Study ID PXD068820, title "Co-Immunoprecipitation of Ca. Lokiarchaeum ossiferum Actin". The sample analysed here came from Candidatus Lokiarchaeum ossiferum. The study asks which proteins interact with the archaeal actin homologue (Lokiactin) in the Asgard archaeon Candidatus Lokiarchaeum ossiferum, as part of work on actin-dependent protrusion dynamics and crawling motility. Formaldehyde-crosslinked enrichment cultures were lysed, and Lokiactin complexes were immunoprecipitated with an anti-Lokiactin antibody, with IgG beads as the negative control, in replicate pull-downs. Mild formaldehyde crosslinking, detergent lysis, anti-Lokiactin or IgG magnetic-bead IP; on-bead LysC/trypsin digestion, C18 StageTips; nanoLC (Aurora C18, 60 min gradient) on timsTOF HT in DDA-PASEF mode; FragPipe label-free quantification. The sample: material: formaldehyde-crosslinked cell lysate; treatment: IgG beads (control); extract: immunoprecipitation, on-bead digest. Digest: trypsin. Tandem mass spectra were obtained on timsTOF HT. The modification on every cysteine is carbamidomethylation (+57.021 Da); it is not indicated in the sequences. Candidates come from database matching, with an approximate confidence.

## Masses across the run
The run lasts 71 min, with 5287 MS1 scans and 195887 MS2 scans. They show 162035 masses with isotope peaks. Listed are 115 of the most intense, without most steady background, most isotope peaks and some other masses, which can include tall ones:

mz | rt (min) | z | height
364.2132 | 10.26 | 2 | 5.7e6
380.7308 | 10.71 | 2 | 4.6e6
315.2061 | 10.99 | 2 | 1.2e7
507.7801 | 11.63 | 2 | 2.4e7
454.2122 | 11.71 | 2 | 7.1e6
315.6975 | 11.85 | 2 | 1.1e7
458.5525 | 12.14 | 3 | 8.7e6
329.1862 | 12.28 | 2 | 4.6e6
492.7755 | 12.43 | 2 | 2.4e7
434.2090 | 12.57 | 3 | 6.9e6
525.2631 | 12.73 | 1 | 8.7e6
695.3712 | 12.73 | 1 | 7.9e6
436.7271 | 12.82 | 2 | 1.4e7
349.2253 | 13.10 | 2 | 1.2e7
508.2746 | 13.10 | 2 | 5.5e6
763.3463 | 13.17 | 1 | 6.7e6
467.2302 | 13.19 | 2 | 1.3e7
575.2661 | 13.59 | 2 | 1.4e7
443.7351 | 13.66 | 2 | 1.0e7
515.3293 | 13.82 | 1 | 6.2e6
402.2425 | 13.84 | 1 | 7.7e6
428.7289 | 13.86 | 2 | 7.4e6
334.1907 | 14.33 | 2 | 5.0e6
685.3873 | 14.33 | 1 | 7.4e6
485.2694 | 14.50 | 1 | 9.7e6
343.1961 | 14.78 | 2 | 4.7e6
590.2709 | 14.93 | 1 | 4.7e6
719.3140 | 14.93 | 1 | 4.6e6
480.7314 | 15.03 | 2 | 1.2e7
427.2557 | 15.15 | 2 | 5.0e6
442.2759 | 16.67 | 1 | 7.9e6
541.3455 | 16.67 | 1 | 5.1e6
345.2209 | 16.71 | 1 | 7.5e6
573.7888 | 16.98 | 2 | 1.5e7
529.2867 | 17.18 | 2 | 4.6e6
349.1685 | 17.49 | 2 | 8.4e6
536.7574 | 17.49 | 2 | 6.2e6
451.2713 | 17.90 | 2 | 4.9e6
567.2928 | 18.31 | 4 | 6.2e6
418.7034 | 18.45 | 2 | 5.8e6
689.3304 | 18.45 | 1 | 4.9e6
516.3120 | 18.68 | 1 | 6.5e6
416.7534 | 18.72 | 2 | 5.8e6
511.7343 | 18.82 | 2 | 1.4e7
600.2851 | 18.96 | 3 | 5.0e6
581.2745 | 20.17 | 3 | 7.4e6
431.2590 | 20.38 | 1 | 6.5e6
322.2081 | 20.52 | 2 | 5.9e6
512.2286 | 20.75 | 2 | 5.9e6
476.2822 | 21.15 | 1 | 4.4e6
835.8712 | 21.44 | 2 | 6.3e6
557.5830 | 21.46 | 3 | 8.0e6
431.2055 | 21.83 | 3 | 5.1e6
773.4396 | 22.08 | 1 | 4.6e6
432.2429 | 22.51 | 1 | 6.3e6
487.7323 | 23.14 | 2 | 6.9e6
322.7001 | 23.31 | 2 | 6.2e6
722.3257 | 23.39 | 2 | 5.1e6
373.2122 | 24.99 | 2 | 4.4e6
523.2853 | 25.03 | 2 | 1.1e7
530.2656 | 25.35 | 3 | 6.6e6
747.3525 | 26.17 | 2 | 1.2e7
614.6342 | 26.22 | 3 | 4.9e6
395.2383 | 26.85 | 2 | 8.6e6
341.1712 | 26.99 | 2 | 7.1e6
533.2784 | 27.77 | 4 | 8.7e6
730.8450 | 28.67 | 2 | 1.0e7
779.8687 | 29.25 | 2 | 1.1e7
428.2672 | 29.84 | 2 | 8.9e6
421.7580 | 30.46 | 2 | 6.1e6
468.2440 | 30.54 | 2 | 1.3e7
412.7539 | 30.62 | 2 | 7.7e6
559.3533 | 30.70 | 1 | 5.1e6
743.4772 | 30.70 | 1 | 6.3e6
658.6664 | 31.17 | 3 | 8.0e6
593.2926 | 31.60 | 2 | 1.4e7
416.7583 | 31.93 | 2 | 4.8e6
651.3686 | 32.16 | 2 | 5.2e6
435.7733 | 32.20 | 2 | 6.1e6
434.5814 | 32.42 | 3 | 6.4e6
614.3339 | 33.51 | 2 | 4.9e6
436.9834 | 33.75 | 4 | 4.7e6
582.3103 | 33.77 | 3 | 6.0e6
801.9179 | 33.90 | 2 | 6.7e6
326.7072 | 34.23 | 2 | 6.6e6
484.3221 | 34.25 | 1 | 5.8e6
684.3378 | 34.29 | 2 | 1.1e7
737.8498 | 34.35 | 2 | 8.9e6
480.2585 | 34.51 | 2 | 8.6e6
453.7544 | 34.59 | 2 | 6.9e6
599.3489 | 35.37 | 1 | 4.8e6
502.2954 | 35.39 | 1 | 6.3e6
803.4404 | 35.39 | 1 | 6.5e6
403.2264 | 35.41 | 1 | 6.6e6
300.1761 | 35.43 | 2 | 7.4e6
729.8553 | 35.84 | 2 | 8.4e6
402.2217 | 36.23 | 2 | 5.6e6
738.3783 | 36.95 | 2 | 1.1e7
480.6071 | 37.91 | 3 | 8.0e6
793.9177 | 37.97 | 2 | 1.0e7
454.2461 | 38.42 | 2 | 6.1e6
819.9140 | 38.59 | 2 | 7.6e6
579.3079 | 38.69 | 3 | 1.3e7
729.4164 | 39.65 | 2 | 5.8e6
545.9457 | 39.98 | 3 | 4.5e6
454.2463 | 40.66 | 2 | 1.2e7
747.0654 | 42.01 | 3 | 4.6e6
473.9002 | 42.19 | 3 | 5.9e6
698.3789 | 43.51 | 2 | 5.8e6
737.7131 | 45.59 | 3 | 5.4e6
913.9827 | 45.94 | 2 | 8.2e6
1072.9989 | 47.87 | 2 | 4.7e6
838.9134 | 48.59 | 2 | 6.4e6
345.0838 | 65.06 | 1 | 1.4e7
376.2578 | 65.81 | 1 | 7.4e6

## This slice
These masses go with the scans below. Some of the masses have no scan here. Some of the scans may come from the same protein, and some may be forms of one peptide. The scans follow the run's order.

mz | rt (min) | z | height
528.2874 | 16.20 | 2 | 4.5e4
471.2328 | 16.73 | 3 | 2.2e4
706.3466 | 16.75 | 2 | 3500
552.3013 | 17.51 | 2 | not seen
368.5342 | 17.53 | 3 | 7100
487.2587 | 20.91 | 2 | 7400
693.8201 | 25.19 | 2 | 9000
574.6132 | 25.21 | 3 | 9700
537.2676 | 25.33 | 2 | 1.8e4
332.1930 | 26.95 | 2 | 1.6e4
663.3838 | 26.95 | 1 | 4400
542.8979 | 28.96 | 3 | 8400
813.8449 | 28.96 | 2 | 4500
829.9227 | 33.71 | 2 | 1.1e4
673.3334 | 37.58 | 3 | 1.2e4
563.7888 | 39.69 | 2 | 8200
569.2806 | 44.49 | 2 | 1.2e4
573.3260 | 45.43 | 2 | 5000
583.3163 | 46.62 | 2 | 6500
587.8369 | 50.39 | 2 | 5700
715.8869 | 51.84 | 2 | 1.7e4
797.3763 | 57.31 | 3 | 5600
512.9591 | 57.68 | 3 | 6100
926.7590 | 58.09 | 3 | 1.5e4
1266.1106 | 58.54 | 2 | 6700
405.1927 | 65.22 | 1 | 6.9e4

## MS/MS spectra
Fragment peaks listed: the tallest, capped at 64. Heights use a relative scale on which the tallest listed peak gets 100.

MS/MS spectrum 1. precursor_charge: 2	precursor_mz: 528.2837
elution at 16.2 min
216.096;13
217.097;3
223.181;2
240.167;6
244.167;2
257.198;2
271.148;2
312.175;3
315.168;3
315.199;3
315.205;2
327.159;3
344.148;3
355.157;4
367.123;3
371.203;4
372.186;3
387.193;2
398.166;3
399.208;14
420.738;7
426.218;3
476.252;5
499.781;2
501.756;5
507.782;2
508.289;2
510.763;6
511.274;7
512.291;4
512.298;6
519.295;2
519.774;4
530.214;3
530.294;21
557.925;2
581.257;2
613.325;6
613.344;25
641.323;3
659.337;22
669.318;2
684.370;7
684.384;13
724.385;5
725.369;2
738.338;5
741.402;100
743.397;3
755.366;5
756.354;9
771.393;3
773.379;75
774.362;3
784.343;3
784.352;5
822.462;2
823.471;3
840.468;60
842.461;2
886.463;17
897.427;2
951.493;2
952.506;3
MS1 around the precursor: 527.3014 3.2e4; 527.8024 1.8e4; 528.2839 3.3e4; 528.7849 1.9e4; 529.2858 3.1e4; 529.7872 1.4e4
Peptide call: SQVGATISHR
Confidence: near certain, 99%
Source protein: Myo-inositol-1-phosphate synthase GAPDH-like domain-containing protein (NEF87_002820, A0ABY6HSZ8)
Fragment annotation: b2 at 216.10, y2 at 312.18, b3 at 315.17, b4-17 at 355.16, y7^2+ at 371.20, b4 at 372.19, y3 at 399.21, y8^2+ at 420.74, y9-17^2+ at 476.25, y4 at 512.29, precursor-17^2+ at 519.77, y5 at 613.34, y6 at 684.38, y7-17 at 724.39, y7 at 741.40, y8-18 at 822.46, y8 at 840.47, y9-17 at 951.49

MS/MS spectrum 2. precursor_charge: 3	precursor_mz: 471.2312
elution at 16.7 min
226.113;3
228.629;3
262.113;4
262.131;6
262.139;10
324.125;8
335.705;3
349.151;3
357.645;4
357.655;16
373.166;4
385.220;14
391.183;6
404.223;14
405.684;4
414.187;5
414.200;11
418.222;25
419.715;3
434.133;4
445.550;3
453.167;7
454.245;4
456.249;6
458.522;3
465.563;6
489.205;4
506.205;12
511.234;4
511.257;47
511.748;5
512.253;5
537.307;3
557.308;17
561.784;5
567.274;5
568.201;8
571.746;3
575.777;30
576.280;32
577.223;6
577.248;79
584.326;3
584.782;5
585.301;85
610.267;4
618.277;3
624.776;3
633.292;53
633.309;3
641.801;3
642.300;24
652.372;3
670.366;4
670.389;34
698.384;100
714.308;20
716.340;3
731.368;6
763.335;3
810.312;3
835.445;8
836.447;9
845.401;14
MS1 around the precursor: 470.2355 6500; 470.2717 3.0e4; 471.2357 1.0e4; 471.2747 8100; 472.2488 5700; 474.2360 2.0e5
Peptide call: IRDAELHADEDK
Confidence: near certain, 99%
Source protein: Chaperone protein DnaK (dnaK, A0ABY6HR90)
Fragment annotation: b4^2+ at 228.63, y2 at 262.14, y6^2+ at 357.66, y3-18 at 373.17, b3 at 385.22, y3 at 391.18, y7-17^2+ at 405.68, y7^2+ at 414.20, b7^2+ at 418.22, b4 at 456.25, precursor-17^3+ at 465.56, y4 at 506.21, b9^2+ at 511.26, a5 at 557.31, b10-17^2+ at 567.27, y10^2+ at 571.75, b10^2+ at 575.78, b10^2+ isotope at 576.28, y5 at 577.25, b5 at 585.30, b11-17^2+ at 624.78, b11^2+ at 633.29, a6 at 670.39, b6 at 698.38, y6 at 714.31, b7 at 835.45

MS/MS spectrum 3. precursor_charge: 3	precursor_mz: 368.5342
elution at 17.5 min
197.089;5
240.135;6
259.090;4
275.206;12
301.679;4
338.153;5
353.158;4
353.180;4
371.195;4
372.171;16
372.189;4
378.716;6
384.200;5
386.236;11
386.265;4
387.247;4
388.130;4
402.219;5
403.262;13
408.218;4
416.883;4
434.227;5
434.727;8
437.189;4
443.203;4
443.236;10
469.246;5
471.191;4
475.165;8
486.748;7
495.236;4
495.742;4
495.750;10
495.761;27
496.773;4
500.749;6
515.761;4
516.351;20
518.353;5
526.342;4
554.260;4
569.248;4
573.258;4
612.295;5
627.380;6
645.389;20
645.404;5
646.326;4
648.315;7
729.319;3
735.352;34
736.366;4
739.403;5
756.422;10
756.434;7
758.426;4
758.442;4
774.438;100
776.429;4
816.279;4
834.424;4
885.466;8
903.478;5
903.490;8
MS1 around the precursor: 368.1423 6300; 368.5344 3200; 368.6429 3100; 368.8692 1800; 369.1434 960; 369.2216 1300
Peptide call: LSEEEIQKK
Confidence: near certain, 99%
Source protein: Chaperone protein DnaK (dnaK, A0ABY6HR90)
Fragment annotation: y2 at 275.21, internal EIQ-18 at 353.18, internal EIQ at 371.20, y6-18^2+ at 378.72, y3-17 at 386.24, y3 at 403.26, y7-18^2+ at 443.24, internal SEEE at 475.17, y8-18^2+ at 486.75, y8^2+ at 495.76, y4 at 516.35, y5-18 at 627.38, y5 at 645.39, y6-18 at 756.42, y6 at 774.44, y7-18 at 885.47, y7 at 903.48

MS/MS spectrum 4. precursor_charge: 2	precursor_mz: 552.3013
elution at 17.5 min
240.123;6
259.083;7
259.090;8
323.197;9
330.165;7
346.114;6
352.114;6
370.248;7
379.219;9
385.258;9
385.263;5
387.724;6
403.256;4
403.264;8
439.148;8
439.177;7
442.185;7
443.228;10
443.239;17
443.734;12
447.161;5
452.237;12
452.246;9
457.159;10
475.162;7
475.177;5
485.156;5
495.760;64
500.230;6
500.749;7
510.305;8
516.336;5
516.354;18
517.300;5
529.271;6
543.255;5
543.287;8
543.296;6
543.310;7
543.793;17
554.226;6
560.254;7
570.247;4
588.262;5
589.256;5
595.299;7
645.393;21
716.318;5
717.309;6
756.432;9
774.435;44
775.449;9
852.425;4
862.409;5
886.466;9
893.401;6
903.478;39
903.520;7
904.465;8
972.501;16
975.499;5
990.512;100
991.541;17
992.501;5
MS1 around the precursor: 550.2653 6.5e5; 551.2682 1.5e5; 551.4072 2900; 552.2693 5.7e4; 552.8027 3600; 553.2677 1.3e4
The same neutral mass as scan 3, in a different charge state and at about the same time. Recurring here: that scan's y3, y4, y5, y6, y7 and y8^2+.
Peptide call: LSEEEIQKK
Confidence: near certain, 99%
Source protein: Chaperone protein DnaK (dnaK, A0ABY6HR90)
Fragment annotation: y5^2+ at 323.20, b3 at 330.17, internal IQK at 370.25, y3-18 at 385.26, y6^2+ at 387.72, y3 at 403.26, y7-18^2+ at 443.24, y7-17^2+ at 443.73, y7^2+ at 452.25, y8^2+ at 495.76, y4 at 516.35, precursor-18^2+ at 543.30, precursor-17^2+ at 543.79, a5 at 560.25, b5-18 at 570.25, b5 at 588.26, y5 at 645.39, y6-18 at 756.43, y6 at 774.44, y7-17 at 886.47, y7 at 903.48, y8-18 at 972.50, y8 at 990.51

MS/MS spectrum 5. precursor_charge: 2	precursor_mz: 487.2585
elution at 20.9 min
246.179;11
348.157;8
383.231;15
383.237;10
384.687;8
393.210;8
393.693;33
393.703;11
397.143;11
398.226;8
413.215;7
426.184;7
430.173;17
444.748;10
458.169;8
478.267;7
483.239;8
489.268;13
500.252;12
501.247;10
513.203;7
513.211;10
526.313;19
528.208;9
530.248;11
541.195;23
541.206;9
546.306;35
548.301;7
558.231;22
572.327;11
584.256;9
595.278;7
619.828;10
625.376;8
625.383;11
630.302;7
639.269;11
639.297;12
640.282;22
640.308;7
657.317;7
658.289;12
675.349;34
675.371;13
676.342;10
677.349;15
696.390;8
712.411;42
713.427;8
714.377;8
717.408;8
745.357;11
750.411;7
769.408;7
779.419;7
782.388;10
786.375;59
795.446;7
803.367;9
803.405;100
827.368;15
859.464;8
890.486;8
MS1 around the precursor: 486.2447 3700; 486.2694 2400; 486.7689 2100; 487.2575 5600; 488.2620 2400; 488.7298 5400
Peptide call: GLQEYHVK
Confidence: near certain, 99%
Source protein: phenylalanine--tRNA ligase (NEF87_002479, A0ABY6HRR2)
Fragment annotation: y2 at 246.18, y3 at 383.24, y6-17^2+ at 393.69, internal EYH at 430.17, y4 at 546.31, internal QEYH at 558.23, y5 at 675.35, y6-17 at 786.38, y6 at 803.41

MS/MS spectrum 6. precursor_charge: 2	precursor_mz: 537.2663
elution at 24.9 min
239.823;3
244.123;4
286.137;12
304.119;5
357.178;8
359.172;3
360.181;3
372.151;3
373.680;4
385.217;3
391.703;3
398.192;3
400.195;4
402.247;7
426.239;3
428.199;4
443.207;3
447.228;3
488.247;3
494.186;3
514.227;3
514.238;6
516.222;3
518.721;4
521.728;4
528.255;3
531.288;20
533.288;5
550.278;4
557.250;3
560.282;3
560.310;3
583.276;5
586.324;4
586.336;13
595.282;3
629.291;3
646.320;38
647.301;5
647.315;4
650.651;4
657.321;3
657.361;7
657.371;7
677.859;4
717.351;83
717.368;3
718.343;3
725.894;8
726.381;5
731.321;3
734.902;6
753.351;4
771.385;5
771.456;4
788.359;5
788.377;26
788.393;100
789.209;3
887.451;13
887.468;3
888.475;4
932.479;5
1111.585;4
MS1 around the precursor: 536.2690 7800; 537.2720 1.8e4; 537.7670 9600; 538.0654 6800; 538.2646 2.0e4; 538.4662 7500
Peptide call: DAVAADELNR
Confidence: near certain, 99%
Source protein: Chaperone protein DnaK (dnaK, A0ABY6HR90)
Fragment annotation: b3 at 286.14, b4 at 357.18, y3-17 at 385.22, y3 at 402.25, precursor-18^2+ at 528.26, y4 at 531.29, y5-17 at 629.29, y5 at 646.32, y6 at 717.35, y7 at 788.39, y8 at 887.45

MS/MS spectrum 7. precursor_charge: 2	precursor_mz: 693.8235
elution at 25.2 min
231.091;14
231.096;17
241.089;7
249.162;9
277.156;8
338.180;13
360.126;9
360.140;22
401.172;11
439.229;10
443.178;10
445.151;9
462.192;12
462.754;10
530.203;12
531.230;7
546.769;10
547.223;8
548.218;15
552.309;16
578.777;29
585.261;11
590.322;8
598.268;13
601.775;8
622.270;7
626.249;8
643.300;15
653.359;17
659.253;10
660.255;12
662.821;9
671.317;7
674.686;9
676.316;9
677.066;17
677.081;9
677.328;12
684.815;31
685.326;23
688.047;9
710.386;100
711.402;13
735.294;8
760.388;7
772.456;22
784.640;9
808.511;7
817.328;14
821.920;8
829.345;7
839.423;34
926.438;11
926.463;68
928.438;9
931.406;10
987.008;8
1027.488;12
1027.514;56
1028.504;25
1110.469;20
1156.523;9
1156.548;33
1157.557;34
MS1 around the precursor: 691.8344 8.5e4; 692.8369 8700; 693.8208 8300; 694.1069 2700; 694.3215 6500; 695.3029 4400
Peptide call: TEETSEGTLTYR
Confidence: near certain, 99%
Source protein: MaoC-like domain-containing protein (NEF87_004363, A0ABY6HXH3)
Fragment annotation: b2 at 231.10, y2 at 338.18, b3 at 360.14, y3 at 439.23, b4-18 at 443.18, b5-18 at 530.20, b5 at 548.22, y4 at 552.31, y10^2+ at 578.78, y11^2+ at 643.30, y5 at 653.36, b6-18 at 659.25, precursor-18^2+ at 684.82, y6 at 710.39, b8-18 at 817.33, y7 at 839.42, y8 at 926.46, y9 at 1027.51, y10 at 1156.55, y10 isotope at 1157.56

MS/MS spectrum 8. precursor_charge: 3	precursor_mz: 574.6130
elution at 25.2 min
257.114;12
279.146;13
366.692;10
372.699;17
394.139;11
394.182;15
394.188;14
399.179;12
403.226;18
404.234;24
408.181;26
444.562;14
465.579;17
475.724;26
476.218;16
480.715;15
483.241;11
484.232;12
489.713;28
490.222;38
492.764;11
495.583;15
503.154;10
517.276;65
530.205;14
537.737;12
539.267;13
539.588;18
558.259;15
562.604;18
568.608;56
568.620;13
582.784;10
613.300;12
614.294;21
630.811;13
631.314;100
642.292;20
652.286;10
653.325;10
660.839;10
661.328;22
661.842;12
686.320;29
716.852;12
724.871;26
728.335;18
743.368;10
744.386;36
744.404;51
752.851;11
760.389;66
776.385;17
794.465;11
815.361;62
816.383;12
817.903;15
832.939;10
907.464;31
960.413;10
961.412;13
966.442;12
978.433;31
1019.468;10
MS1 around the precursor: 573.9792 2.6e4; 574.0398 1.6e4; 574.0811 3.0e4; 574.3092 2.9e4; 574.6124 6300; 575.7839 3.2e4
Peptide call: SDAQRQEYLNNVER
Confidence: near certain, 99%
Source protein: ABC transmembrane type-1 domain-containing protein (NEF87_000724, A0ABY6HLP8)
Fragment annotation: y6^2+ at 372.70, b7-18^2+ at 399.18, y3 at 403.23, b7^2+ at 408.18, b8-18^2+ at 480.72, b8^2+ at 489.71, y4 at 517.28, b9-17^2+ at 537.74, b5 at 558.26, precursor-18^3+ at 568.61, y9^2+ at 582.78, y5-18 at 613.30, y5-17 at 614.29, y5 at 631.31, y10^2+ at 660.84, b6 at 686.32, y11^2+ at 724.87, y6 at 744.40, y12^2+ at 760.39, b7 at 815.36, y13^2+ at 817.90, y7 at 907.46, b8-18 at 960.41, b8-17 at 961.41, b8 at 978.43, y8-17 at 1019.47

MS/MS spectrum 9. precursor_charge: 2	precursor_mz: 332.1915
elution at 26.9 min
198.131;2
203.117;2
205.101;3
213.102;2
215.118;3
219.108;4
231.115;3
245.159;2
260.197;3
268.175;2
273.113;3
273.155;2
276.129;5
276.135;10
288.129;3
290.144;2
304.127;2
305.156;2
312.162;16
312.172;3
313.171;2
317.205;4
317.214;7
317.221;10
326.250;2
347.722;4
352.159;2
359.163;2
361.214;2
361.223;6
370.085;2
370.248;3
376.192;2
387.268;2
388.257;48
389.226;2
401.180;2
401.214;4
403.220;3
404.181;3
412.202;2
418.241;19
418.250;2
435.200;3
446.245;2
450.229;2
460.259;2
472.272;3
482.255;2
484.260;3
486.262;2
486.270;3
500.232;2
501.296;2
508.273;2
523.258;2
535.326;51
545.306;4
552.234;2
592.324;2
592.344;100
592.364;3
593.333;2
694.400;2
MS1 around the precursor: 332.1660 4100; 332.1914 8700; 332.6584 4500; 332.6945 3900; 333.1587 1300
Peptide call: AGFAGIK
Confidence: near certain, 98%
Source protein: glutamate formimidoyltransferase (NEF87_002879, A0ABY6HVK0)
Fragment annotation: y2 at 260.20, b3 at 276.14, y3 at 317.22, y4-18 at 370.25, y4 at 388.26, y5 at 535.33, y6 at 592.34

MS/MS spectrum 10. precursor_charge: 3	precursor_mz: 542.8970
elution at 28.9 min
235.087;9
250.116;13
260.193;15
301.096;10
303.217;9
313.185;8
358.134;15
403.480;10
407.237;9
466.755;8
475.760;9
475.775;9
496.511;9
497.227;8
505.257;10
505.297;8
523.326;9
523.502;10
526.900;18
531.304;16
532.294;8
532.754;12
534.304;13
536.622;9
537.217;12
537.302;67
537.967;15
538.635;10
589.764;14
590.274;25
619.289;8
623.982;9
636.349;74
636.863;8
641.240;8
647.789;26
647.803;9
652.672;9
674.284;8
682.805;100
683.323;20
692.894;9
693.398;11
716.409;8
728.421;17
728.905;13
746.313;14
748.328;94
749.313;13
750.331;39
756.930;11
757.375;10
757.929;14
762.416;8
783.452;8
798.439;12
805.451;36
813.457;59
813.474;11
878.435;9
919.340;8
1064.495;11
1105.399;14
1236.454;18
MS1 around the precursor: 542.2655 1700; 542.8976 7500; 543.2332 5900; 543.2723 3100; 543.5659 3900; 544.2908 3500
Peptide call: MMADNADKMDEDLK
Confidence: near certain, 99%
Source protein: Chaperone protein DnaK (dnaK, A0ABY6HR90)
Fragment annotation: y2 at 260.19, y8^2+ at 497.23, y9^2+ at 532.75, precursor-17^3+ at 537.22, y10^2+ at 589.76, y5 at 619.29, y12-17^2+ at 674.28, y12^2+ at 682.81, y13^2+ at 748.33, y6 at 750.33, y7 at 878.44, y9 at 1064.50, b10-18 at 1105.40

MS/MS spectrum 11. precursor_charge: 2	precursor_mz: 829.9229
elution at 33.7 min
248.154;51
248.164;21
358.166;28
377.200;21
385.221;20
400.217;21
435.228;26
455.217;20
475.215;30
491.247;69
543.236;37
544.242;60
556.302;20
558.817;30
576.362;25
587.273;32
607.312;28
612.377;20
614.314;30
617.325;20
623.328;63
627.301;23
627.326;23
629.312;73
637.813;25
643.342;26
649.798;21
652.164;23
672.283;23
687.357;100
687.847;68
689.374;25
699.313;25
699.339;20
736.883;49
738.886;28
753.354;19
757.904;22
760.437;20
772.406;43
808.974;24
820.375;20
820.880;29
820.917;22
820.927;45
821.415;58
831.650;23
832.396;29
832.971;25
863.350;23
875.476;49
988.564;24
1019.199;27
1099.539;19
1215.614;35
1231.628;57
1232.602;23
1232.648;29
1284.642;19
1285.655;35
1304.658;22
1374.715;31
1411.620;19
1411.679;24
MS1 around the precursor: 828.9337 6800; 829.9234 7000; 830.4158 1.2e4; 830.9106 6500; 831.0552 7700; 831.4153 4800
Peptide call: DAVAADELNRINETK
Confidence: near certain, 99%
Source protein: Chaperone protein DnaK (dnaK, A0ABY6HR90)
Fragment annotation: y2 at 248.16, y3 at 377.20, y4 at 491.25, b6 at 543.24, y10-18^2+ at 607.31, b7 at 672.28, y12^2+ at 687.36, y13^2+ at 736.88, y6 at 760.44, y14^2+ at 772.41, precursor-18^2+ at 820.92, precursor-17^2+ at 821.42, y10 at 1231.63, y11-18 at 1284.64, y11-17 at 1285.66, b13 at 1411.68

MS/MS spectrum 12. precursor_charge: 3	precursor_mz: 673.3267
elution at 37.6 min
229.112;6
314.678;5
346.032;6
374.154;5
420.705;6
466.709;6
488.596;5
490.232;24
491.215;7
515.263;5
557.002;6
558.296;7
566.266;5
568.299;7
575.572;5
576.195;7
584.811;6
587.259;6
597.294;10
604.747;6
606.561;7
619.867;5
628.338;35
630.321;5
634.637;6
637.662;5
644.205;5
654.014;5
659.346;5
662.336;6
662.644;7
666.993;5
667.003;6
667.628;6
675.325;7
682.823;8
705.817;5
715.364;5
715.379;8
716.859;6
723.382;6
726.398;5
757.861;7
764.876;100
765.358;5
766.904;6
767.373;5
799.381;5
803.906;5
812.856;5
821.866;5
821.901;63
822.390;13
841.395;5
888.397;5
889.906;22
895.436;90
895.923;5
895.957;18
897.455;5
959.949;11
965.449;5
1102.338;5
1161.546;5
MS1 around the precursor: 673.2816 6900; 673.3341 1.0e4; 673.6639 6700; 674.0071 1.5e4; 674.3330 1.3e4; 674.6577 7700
Peptide call: VEFNPNRPDFSSPEGVAR
Confidence: very likely, 90%
Source protein: phenylalanine--tRNA ligase (NEF87_002479, A0ABY6HRR2)
Fragment annotation: y6^2+ at 314.68, b7-17^2+ at 420.71, b4 at 490.23, y16^3+ at 597.29, y6 at 628.34, y7 at 715.38, y14^2+ at 764.88, y15^2+ at 821.90, y16^2+ at 895.44, y17^2+ at 959.95, y11 at 1161.55

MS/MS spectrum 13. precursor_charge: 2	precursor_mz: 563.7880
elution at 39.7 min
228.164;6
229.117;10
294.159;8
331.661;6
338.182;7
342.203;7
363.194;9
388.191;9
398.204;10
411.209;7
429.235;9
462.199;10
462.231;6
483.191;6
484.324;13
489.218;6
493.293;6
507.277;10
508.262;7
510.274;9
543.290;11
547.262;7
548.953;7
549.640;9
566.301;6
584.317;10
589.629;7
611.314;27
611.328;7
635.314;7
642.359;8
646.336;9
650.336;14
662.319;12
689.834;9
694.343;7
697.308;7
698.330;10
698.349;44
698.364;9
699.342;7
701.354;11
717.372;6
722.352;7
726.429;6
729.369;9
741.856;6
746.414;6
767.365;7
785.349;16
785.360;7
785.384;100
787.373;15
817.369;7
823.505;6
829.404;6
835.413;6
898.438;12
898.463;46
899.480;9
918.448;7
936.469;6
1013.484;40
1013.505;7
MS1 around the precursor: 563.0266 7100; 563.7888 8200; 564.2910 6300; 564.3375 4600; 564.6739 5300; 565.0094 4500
Peptide call: IDLSSTFSTR
Confidence: near certain, 99%
Source protein: Chaperone protein DnaK (dnaK, A0ABY6HR90)
Fragment annotation: b2 at 229.12, b3 at 342.20, y3 at 363.19, b4 at 429.24, y4 at 510.27, y5 at 611.31, y6 at 698.35, y7-18 at 767.37, y7 at 785.38, y8 at 898.46, y9 at 1013.48

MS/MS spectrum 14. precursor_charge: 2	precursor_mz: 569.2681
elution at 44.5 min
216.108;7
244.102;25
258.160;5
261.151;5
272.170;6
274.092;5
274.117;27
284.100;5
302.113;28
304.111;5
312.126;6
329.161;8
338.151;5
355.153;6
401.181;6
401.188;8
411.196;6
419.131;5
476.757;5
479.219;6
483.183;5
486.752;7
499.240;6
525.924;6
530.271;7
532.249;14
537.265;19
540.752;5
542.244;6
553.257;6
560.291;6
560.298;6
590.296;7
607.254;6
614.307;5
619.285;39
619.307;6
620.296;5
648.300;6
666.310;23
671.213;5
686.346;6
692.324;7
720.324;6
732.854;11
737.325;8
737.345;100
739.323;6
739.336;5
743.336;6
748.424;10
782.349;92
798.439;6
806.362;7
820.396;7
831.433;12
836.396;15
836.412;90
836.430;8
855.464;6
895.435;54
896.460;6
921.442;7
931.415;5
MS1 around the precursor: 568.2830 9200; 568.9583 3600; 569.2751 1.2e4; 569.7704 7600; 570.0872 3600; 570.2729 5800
Peptide call: DWVAEFENK
Confidence: near certain, 99%
Source protein: Myo-inositol-1-phosphate synthase GAPDH-like domain-containing protein (NEF87_002820, A0ABY6HSZ8)
Fragment annotation: a2 at 274.12, b2-18 at 284.10, b2 at 302.11, b3 at 401.18, y4 at 537.27, y5-18 at 648.30, y5 at 666.31, y6-17 at 720.32, y6 at 737.35, y7 at 836.41

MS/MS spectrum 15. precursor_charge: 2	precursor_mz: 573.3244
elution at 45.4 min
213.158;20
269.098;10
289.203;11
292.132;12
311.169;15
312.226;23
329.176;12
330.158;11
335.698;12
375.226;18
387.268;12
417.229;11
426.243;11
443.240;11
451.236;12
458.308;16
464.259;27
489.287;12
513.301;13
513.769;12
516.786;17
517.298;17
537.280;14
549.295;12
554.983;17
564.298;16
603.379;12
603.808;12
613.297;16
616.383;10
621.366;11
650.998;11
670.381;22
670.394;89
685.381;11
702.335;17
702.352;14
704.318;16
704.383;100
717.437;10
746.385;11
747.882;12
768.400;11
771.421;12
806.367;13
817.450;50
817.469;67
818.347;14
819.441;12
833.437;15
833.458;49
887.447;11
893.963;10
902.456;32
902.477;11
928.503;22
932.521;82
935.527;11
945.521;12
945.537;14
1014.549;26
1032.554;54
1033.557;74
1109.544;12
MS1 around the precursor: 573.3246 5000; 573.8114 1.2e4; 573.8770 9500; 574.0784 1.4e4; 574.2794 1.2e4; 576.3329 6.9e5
Peptide call: ISQLSELLDK
Confidence: near certain, 99%
Source protein: phenylalanine--tRNA ligase (NEF87_002479, A0ABY6HRR2)
Fragment annotation: b3-18 at 311.17, b3 at 329.18, y3 at 375.23, y8-18^2+ at 464.26, y9^2+ at 516.79, y6 at 704.38, b7 at 771.42, y7 at 817.47, y8-17 at 928.50, y8 at 945.52, y9-18 at 1014.55, y9 at 1032.55

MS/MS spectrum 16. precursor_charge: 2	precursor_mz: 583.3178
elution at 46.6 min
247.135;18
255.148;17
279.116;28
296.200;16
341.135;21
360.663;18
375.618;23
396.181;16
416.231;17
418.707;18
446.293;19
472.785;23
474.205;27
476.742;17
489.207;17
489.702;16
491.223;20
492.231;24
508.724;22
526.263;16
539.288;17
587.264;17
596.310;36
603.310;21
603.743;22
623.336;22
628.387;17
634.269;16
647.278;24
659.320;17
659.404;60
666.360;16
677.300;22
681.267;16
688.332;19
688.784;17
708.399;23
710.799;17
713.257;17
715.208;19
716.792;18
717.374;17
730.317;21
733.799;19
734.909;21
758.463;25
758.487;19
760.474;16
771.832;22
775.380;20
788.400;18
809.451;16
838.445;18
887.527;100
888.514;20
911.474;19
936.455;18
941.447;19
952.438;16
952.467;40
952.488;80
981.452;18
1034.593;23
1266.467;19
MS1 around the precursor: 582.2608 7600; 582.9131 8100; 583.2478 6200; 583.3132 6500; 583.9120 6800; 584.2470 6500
Peptide call: MFEVGQIITK
Confidence: very likely, 90%
Source protein: MaoC-like domain-containing protein (NEF87_004363, A0ABY6HXH3)
Fragment annotation: b2 at 279.12, b4-18 at 489.21, y6 at 659.40, y7 at 758.49, y8 at 887.53, y9 at 1034.59

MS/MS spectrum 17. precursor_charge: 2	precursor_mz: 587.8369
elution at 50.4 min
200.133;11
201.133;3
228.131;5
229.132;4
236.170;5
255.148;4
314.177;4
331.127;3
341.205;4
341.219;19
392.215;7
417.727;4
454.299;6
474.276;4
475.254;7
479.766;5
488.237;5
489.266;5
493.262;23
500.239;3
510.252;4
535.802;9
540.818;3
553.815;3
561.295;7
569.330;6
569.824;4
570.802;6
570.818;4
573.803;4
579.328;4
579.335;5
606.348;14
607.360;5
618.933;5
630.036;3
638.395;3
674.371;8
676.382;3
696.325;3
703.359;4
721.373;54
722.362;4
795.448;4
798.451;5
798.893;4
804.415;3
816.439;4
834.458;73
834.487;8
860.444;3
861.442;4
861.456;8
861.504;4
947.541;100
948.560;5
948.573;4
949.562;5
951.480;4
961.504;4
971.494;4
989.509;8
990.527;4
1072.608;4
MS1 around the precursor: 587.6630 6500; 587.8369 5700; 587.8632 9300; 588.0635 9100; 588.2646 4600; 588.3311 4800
Peptide call: NLLLDLTGTSK
Confidence: near certain, 99%
Source protein: phenylalanine--tRNA ligase (NEF87_002479, A0ABY6HRR2)
Fragment annotation: b2 at 228.13, b3 at 341.22, y4 at 392.22, y8^2+ at 417.73, b4 at 454.30, y9^2+ at 474.28, y5-18 at 475.25, y5 at 493.26, b5 at 569.33, precursor-17^2+ at 579.33, y6 at 606.35, y7-18 at 703.36, y7 at 721.37, y8-18 at 816.44, y8 at 834.46, y9 at 947.54

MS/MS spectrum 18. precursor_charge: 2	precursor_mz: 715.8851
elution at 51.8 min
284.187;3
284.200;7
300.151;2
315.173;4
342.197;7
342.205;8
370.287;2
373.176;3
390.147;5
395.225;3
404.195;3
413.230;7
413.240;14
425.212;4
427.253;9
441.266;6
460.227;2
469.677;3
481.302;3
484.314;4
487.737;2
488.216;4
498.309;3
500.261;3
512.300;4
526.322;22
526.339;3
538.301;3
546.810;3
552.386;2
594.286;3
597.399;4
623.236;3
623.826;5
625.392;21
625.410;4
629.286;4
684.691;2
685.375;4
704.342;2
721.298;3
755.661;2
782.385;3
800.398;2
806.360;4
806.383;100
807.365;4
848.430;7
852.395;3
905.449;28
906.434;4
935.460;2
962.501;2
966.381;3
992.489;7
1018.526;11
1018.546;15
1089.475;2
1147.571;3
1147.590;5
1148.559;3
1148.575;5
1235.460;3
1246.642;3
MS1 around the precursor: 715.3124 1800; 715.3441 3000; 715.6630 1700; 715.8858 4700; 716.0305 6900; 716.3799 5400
Peptide call: ALVELVPNFSEGR
Confidence: very likely, 90%
Source protein: glutamate formimidoyltransferase (NEF87_002879, A0ABY6HVK0)
Fragment annotation: b3 at 284.20, internal LVE at 342.21, b4-18 at 395.23, b4 at 413.24, b5 at 526.32, a6 at 597.40, y11^2+ at 623.83, b6 at 625.39, y7 at 806.38, y8 at 905.45, y9 at 1018.53, y10 at 1147.57, y11 at 1246.64

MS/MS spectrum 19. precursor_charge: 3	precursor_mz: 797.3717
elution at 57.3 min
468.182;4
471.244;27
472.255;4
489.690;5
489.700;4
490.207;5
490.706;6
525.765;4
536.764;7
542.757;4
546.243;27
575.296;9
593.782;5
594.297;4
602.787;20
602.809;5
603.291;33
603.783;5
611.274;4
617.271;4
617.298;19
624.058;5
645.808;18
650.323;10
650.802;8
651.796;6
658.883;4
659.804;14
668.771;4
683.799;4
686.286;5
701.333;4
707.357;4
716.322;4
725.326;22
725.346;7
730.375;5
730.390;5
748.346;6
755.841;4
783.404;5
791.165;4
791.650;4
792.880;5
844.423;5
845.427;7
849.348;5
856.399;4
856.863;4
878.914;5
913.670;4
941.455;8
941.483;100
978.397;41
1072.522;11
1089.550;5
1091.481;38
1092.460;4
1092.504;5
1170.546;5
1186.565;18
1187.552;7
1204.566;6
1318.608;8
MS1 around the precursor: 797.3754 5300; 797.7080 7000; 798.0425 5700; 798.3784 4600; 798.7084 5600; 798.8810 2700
Peptide call: no confident match

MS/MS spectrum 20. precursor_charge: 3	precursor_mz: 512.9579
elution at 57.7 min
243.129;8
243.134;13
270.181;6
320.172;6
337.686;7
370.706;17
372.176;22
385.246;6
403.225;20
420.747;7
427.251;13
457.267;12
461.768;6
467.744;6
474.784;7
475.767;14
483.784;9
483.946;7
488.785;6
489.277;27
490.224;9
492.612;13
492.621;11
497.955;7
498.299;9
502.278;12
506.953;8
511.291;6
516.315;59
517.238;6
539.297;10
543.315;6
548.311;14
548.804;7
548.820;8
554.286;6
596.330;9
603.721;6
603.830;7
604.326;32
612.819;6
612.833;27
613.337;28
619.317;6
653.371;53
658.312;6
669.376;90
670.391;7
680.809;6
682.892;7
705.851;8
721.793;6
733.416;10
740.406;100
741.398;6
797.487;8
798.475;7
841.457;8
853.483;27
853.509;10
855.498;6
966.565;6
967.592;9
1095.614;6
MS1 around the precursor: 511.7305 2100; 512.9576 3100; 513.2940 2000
Peptide call: AKLEELISHILDR
Confidence: near certain, 99%
Source protein: Chaperone protein DnaK (dnaK, A0ABY6HR90)
Fragment annotation: internal LE at 243.13, y6^2+ at 370.71, internal LEE at 372.18, y3 at 403.23, y7^2+ at 427.25, y8-18^2+ at 474.78, y8^2+ at 483.78, y4-18 at 498.30, b9-18^2+ at 502.28, precursor-18^3+ at 506.95, b9^2+ at 511.29, y4 at 516.32, y9-18^2+ at 539.30, y9^2+ at 548.31, b5-17 at 554.29, y10-18^2+ at 603.83, y10-17^2+ at 604.33, y10^2+ at 612.83, y10^2+ isotope at 613.34, y5 at 653.37, y11^2+ at 669.38, y12^2+ at 733.42, y6 at 740.41, b7 at 797.49, y7 at 853.48, y8 at 966.57, y9 at 1095.61

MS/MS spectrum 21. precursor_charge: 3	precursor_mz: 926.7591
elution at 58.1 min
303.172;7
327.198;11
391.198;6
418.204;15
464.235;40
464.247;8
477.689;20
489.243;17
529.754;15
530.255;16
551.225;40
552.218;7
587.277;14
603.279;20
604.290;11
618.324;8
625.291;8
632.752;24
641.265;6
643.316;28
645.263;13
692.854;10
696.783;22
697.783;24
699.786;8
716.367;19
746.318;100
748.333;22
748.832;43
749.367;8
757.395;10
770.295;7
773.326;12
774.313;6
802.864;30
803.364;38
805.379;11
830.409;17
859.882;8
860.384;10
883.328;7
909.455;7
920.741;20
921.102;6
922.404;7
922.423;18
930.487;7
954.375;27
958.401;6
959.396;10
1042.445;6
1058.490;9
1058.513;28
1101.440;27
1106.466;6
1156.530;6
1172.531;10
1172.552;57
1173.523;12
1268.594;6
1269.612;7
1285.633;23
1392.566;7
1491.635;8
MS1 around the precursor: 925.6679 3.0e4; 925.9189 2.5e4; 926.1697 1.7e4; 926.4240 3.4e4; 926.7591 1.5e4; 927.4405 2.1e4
Peptide call: VSTN[+0.9840]SDM[+15.9949]SLGTVANPDDQTSGKHEIR selected as M+2
Confidence: long shot, 20%
Could also be: VSTNSDM[+15.9949]SLGTVANPDDQTSGKHEIR selected as M+3 (long shot, 5%); anything else (likely, 75%)
Either deamidation, or the instrument picked a heavier isotope.
Source protein: Myo-inositol-1-phosphate synthase GAPDH-like domain-containing protein (NEF87_002820, A0ABY6HSZ8), if the peptide is right
Fragment annotation (first sequence): y8^2+ at 464.25, y11^2+ at 643.32, y11-17 at 1268.59, y11 at 1285.63, b15 at 1491.64

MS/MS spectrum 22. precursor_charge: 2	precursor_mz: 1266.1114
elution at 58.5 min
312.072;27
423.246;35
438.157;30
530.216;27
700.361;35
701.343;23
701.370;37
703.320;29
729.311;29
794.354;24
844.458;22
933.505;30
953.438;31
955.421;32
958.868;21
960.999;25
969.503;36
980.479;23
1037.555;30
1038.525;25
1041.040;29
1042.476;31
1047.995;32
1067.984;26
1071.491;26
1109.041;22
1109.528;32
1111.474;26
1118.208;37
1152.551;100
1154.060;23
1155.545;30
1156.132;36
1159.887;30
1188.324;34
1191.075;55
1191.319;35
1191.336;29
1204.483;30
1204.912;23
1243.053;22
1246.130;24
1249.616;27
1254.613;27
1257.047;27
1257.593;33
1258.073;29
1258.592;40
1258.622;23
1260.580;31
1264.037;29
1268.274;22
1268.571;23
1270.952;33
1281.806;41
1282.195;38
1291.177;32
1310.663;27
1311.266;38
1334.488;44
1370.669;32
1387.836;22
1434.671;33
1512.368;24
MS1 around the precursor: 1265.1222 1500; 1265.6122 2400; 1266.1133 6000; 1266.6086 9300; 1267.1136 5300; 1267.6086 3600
Peptide call: NISPEDSYINGLMNPSVGGYLYK
Confidence: toss-up, 60%
Could also be: anything else (toss-up, 40%)
Source protein: Myo-inositol-1-phosphate synthase GAPDH-like domain-containing protein (NEF87_002820, A0ABY6HSZ8), if the peptide is right
Fragment annotation: y6 at 700.36, y20^2+ at 1109.04, y21^2+ at 1152.55, precursor-17^2+ at 1257.59, b13 at 1434.67

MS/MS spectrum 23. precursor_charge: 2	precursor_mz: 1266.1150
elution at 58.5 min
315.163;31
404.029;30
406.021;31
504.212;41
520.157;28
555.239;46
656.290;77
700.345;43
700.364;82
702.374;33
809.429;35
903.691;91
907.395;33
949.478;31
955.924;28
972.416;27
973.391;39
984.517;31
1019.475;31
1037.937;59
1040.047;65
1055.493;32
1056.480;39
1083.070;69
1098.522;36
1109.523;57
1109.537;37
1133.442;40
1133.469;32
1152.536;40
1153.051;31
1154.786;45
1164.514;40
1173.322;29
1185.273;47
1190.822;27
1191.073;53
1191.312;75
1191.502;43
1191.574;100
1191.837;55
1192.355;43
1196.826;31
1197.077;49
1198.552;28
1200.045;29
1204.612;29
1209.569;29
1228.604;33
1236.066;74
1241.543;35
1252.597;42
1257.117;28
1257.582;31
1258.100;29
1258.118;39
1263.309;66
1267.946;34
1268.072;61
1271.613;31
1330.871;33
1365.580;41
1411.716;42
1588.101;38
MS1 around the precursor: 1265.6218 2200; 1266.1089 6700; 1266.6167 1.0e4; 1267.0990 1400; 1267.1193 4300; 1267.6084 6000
Peptide call: NISPEDSYINGLMNPSVGGYLYK
Confidence: very likely, 90%
Source protein: Myo-inositol-1-phosphate synthase GAPDH-like domain-containing protein (NEF87_002820, A0ABY6HSZ8)
Fragment annotation: b3 at 315.16, b6 at 656.29, y6 at 700.36, b9 at 1019.48, y21^2+ at 1152.54, y11 at 1228.60, precursor-18^2+ at 1257.12, precursor-17^2+ at 1257.58

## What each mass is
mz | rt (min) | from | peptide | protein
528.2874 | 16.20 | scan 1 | SQVGATISHR | Myo-inositol-1-phosphate synthase GAPDH-like domain-containing protein (A0ABY6HSZ8)
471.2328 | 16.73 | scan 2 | IRDAELHADEDK | dnaK
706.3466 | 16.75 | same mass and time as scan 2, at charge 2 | IRDAELHADEDK | dnaK
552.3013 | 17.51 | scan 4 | LSEEEIQKK | dnaK
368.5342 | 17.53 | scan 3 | LSEEEIQKK | dnaK
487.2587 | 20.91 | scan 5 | GLQEYHVK | phenylalanine--tRNA ligase (A0ABY6HRR2)
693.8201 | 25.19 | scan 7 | TEETSEGTLTYR | MaoC-like domain-containing protein (A0ABY6HXH3)
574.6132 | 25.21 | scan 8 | SDAQRQEYLNNVER | ABC transmembrane type-1 domain-containing protein (A0ABY6HLP8)
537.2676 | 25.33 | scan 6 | DAVAADELNR | dnaK
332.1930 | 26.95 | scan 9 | AGFAGIK | glutamate formimidoyltransferase (A0ABY6HVK0)
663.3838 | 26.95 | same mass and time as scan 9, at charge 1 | AGFAGIK | glutamate formimidoyltransferase (A0ABY6HVK0)
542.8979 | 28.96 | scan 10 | MMADNADKMDEDLK | dnaK
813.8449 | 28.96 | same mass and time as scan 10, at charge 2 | MMADNADKMDEDLK | dnaK
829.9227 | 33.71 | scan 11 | DAVAADELNRINETK | dnaK
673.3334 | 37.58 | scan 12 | VEFNPNRPDFSSPEGVAR | phenylalanine--tRNA ligase (A0ABY6HRR2)
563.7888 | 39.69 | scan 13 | IDLSSTFSTR | dnaK
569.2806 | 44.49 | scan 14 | DWVAEFENK | Myo-inositol-1-phosphate synthase GAPDH-like domain-containing protein (A0ABY6HSZ8)
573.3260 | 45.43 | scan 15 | ISQLSELLDK | phenylalanine--tRNA ligase (A0ABY6HRR2)
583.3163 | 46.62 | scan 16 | MFEVGQIITK | MaoC-like domain-containing protein (A0ABY6HXH3)
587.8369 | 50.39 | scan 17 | NLLLDLTGTSK | phenylalanine--tRNA ligase (A0ABY6HRR2)
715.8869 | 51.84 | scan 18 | ALVELVPNFSEGR | glutamate formimidoyltransferase (A0ABY6HVK0)
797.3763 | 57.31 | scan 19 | no label | -
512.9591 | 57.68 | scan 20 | AKLEELISHILDR | dnaK
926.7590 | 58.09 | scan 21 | VSTN[+0.9840]SDM[+15.9949]SLGTVANPDDQTSGKHEIR selected as M+2 (only a guess) | Myo-inositol-1-phosphate synthase GAPDH-like domain-containing protein (A0ABY6HSZ8), if the peptide is right
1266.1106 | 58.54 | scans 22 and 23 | NISPEDSYINGLMNPSVGGYLYK | Myo-inositol-1-phosphate synthase GAPDH-like domain-containing protein (A0ABY6HSZ8)
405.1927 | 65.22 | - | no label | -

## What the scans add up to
- Scans 1, 14 and 23: 3 peptides of Myo-inositol-1-phosphate synthase GAPDH-like domain-containing protein (NEF87_002820, A0ABY6HSZ8). These scans cover residues 56-78, 210-218 and 229-238 of its 398 residues. Scans 21 and 22 may belong here too.
- Scans 2, 3, 4, 6, 10, 11, 13 and 20: 7 peptides of Chaperone protein DnaK (dnaK, A0ABY6HR90). These scans cover residues 256-265, 289-301, 493-513, 535-548 and 560-574 of its 658 residues.
- Scans 5, 12, 15 and 17: 4 peptides of phenylalanine--tRNA ligase (NEF87_002479, A0ABY6HRR2). These scans cover residues 8-17, 47-64, 75-82 and 230-240 of its 563 residues.
- Scans 7 and 16: 2 peptides of MaoC-like domain-containing protein (NEF87_004363, A0ABY6HXH3). These scans cover residues 1-10 and 147-158 of its 172 residues.
- Scans 9 and 18: 2 peptides of glutamate formimidoyltransferase (NEF87_002879, A0ABY6HVK0). These scans cover residues 2-14 and 60-66 of its 298 residues.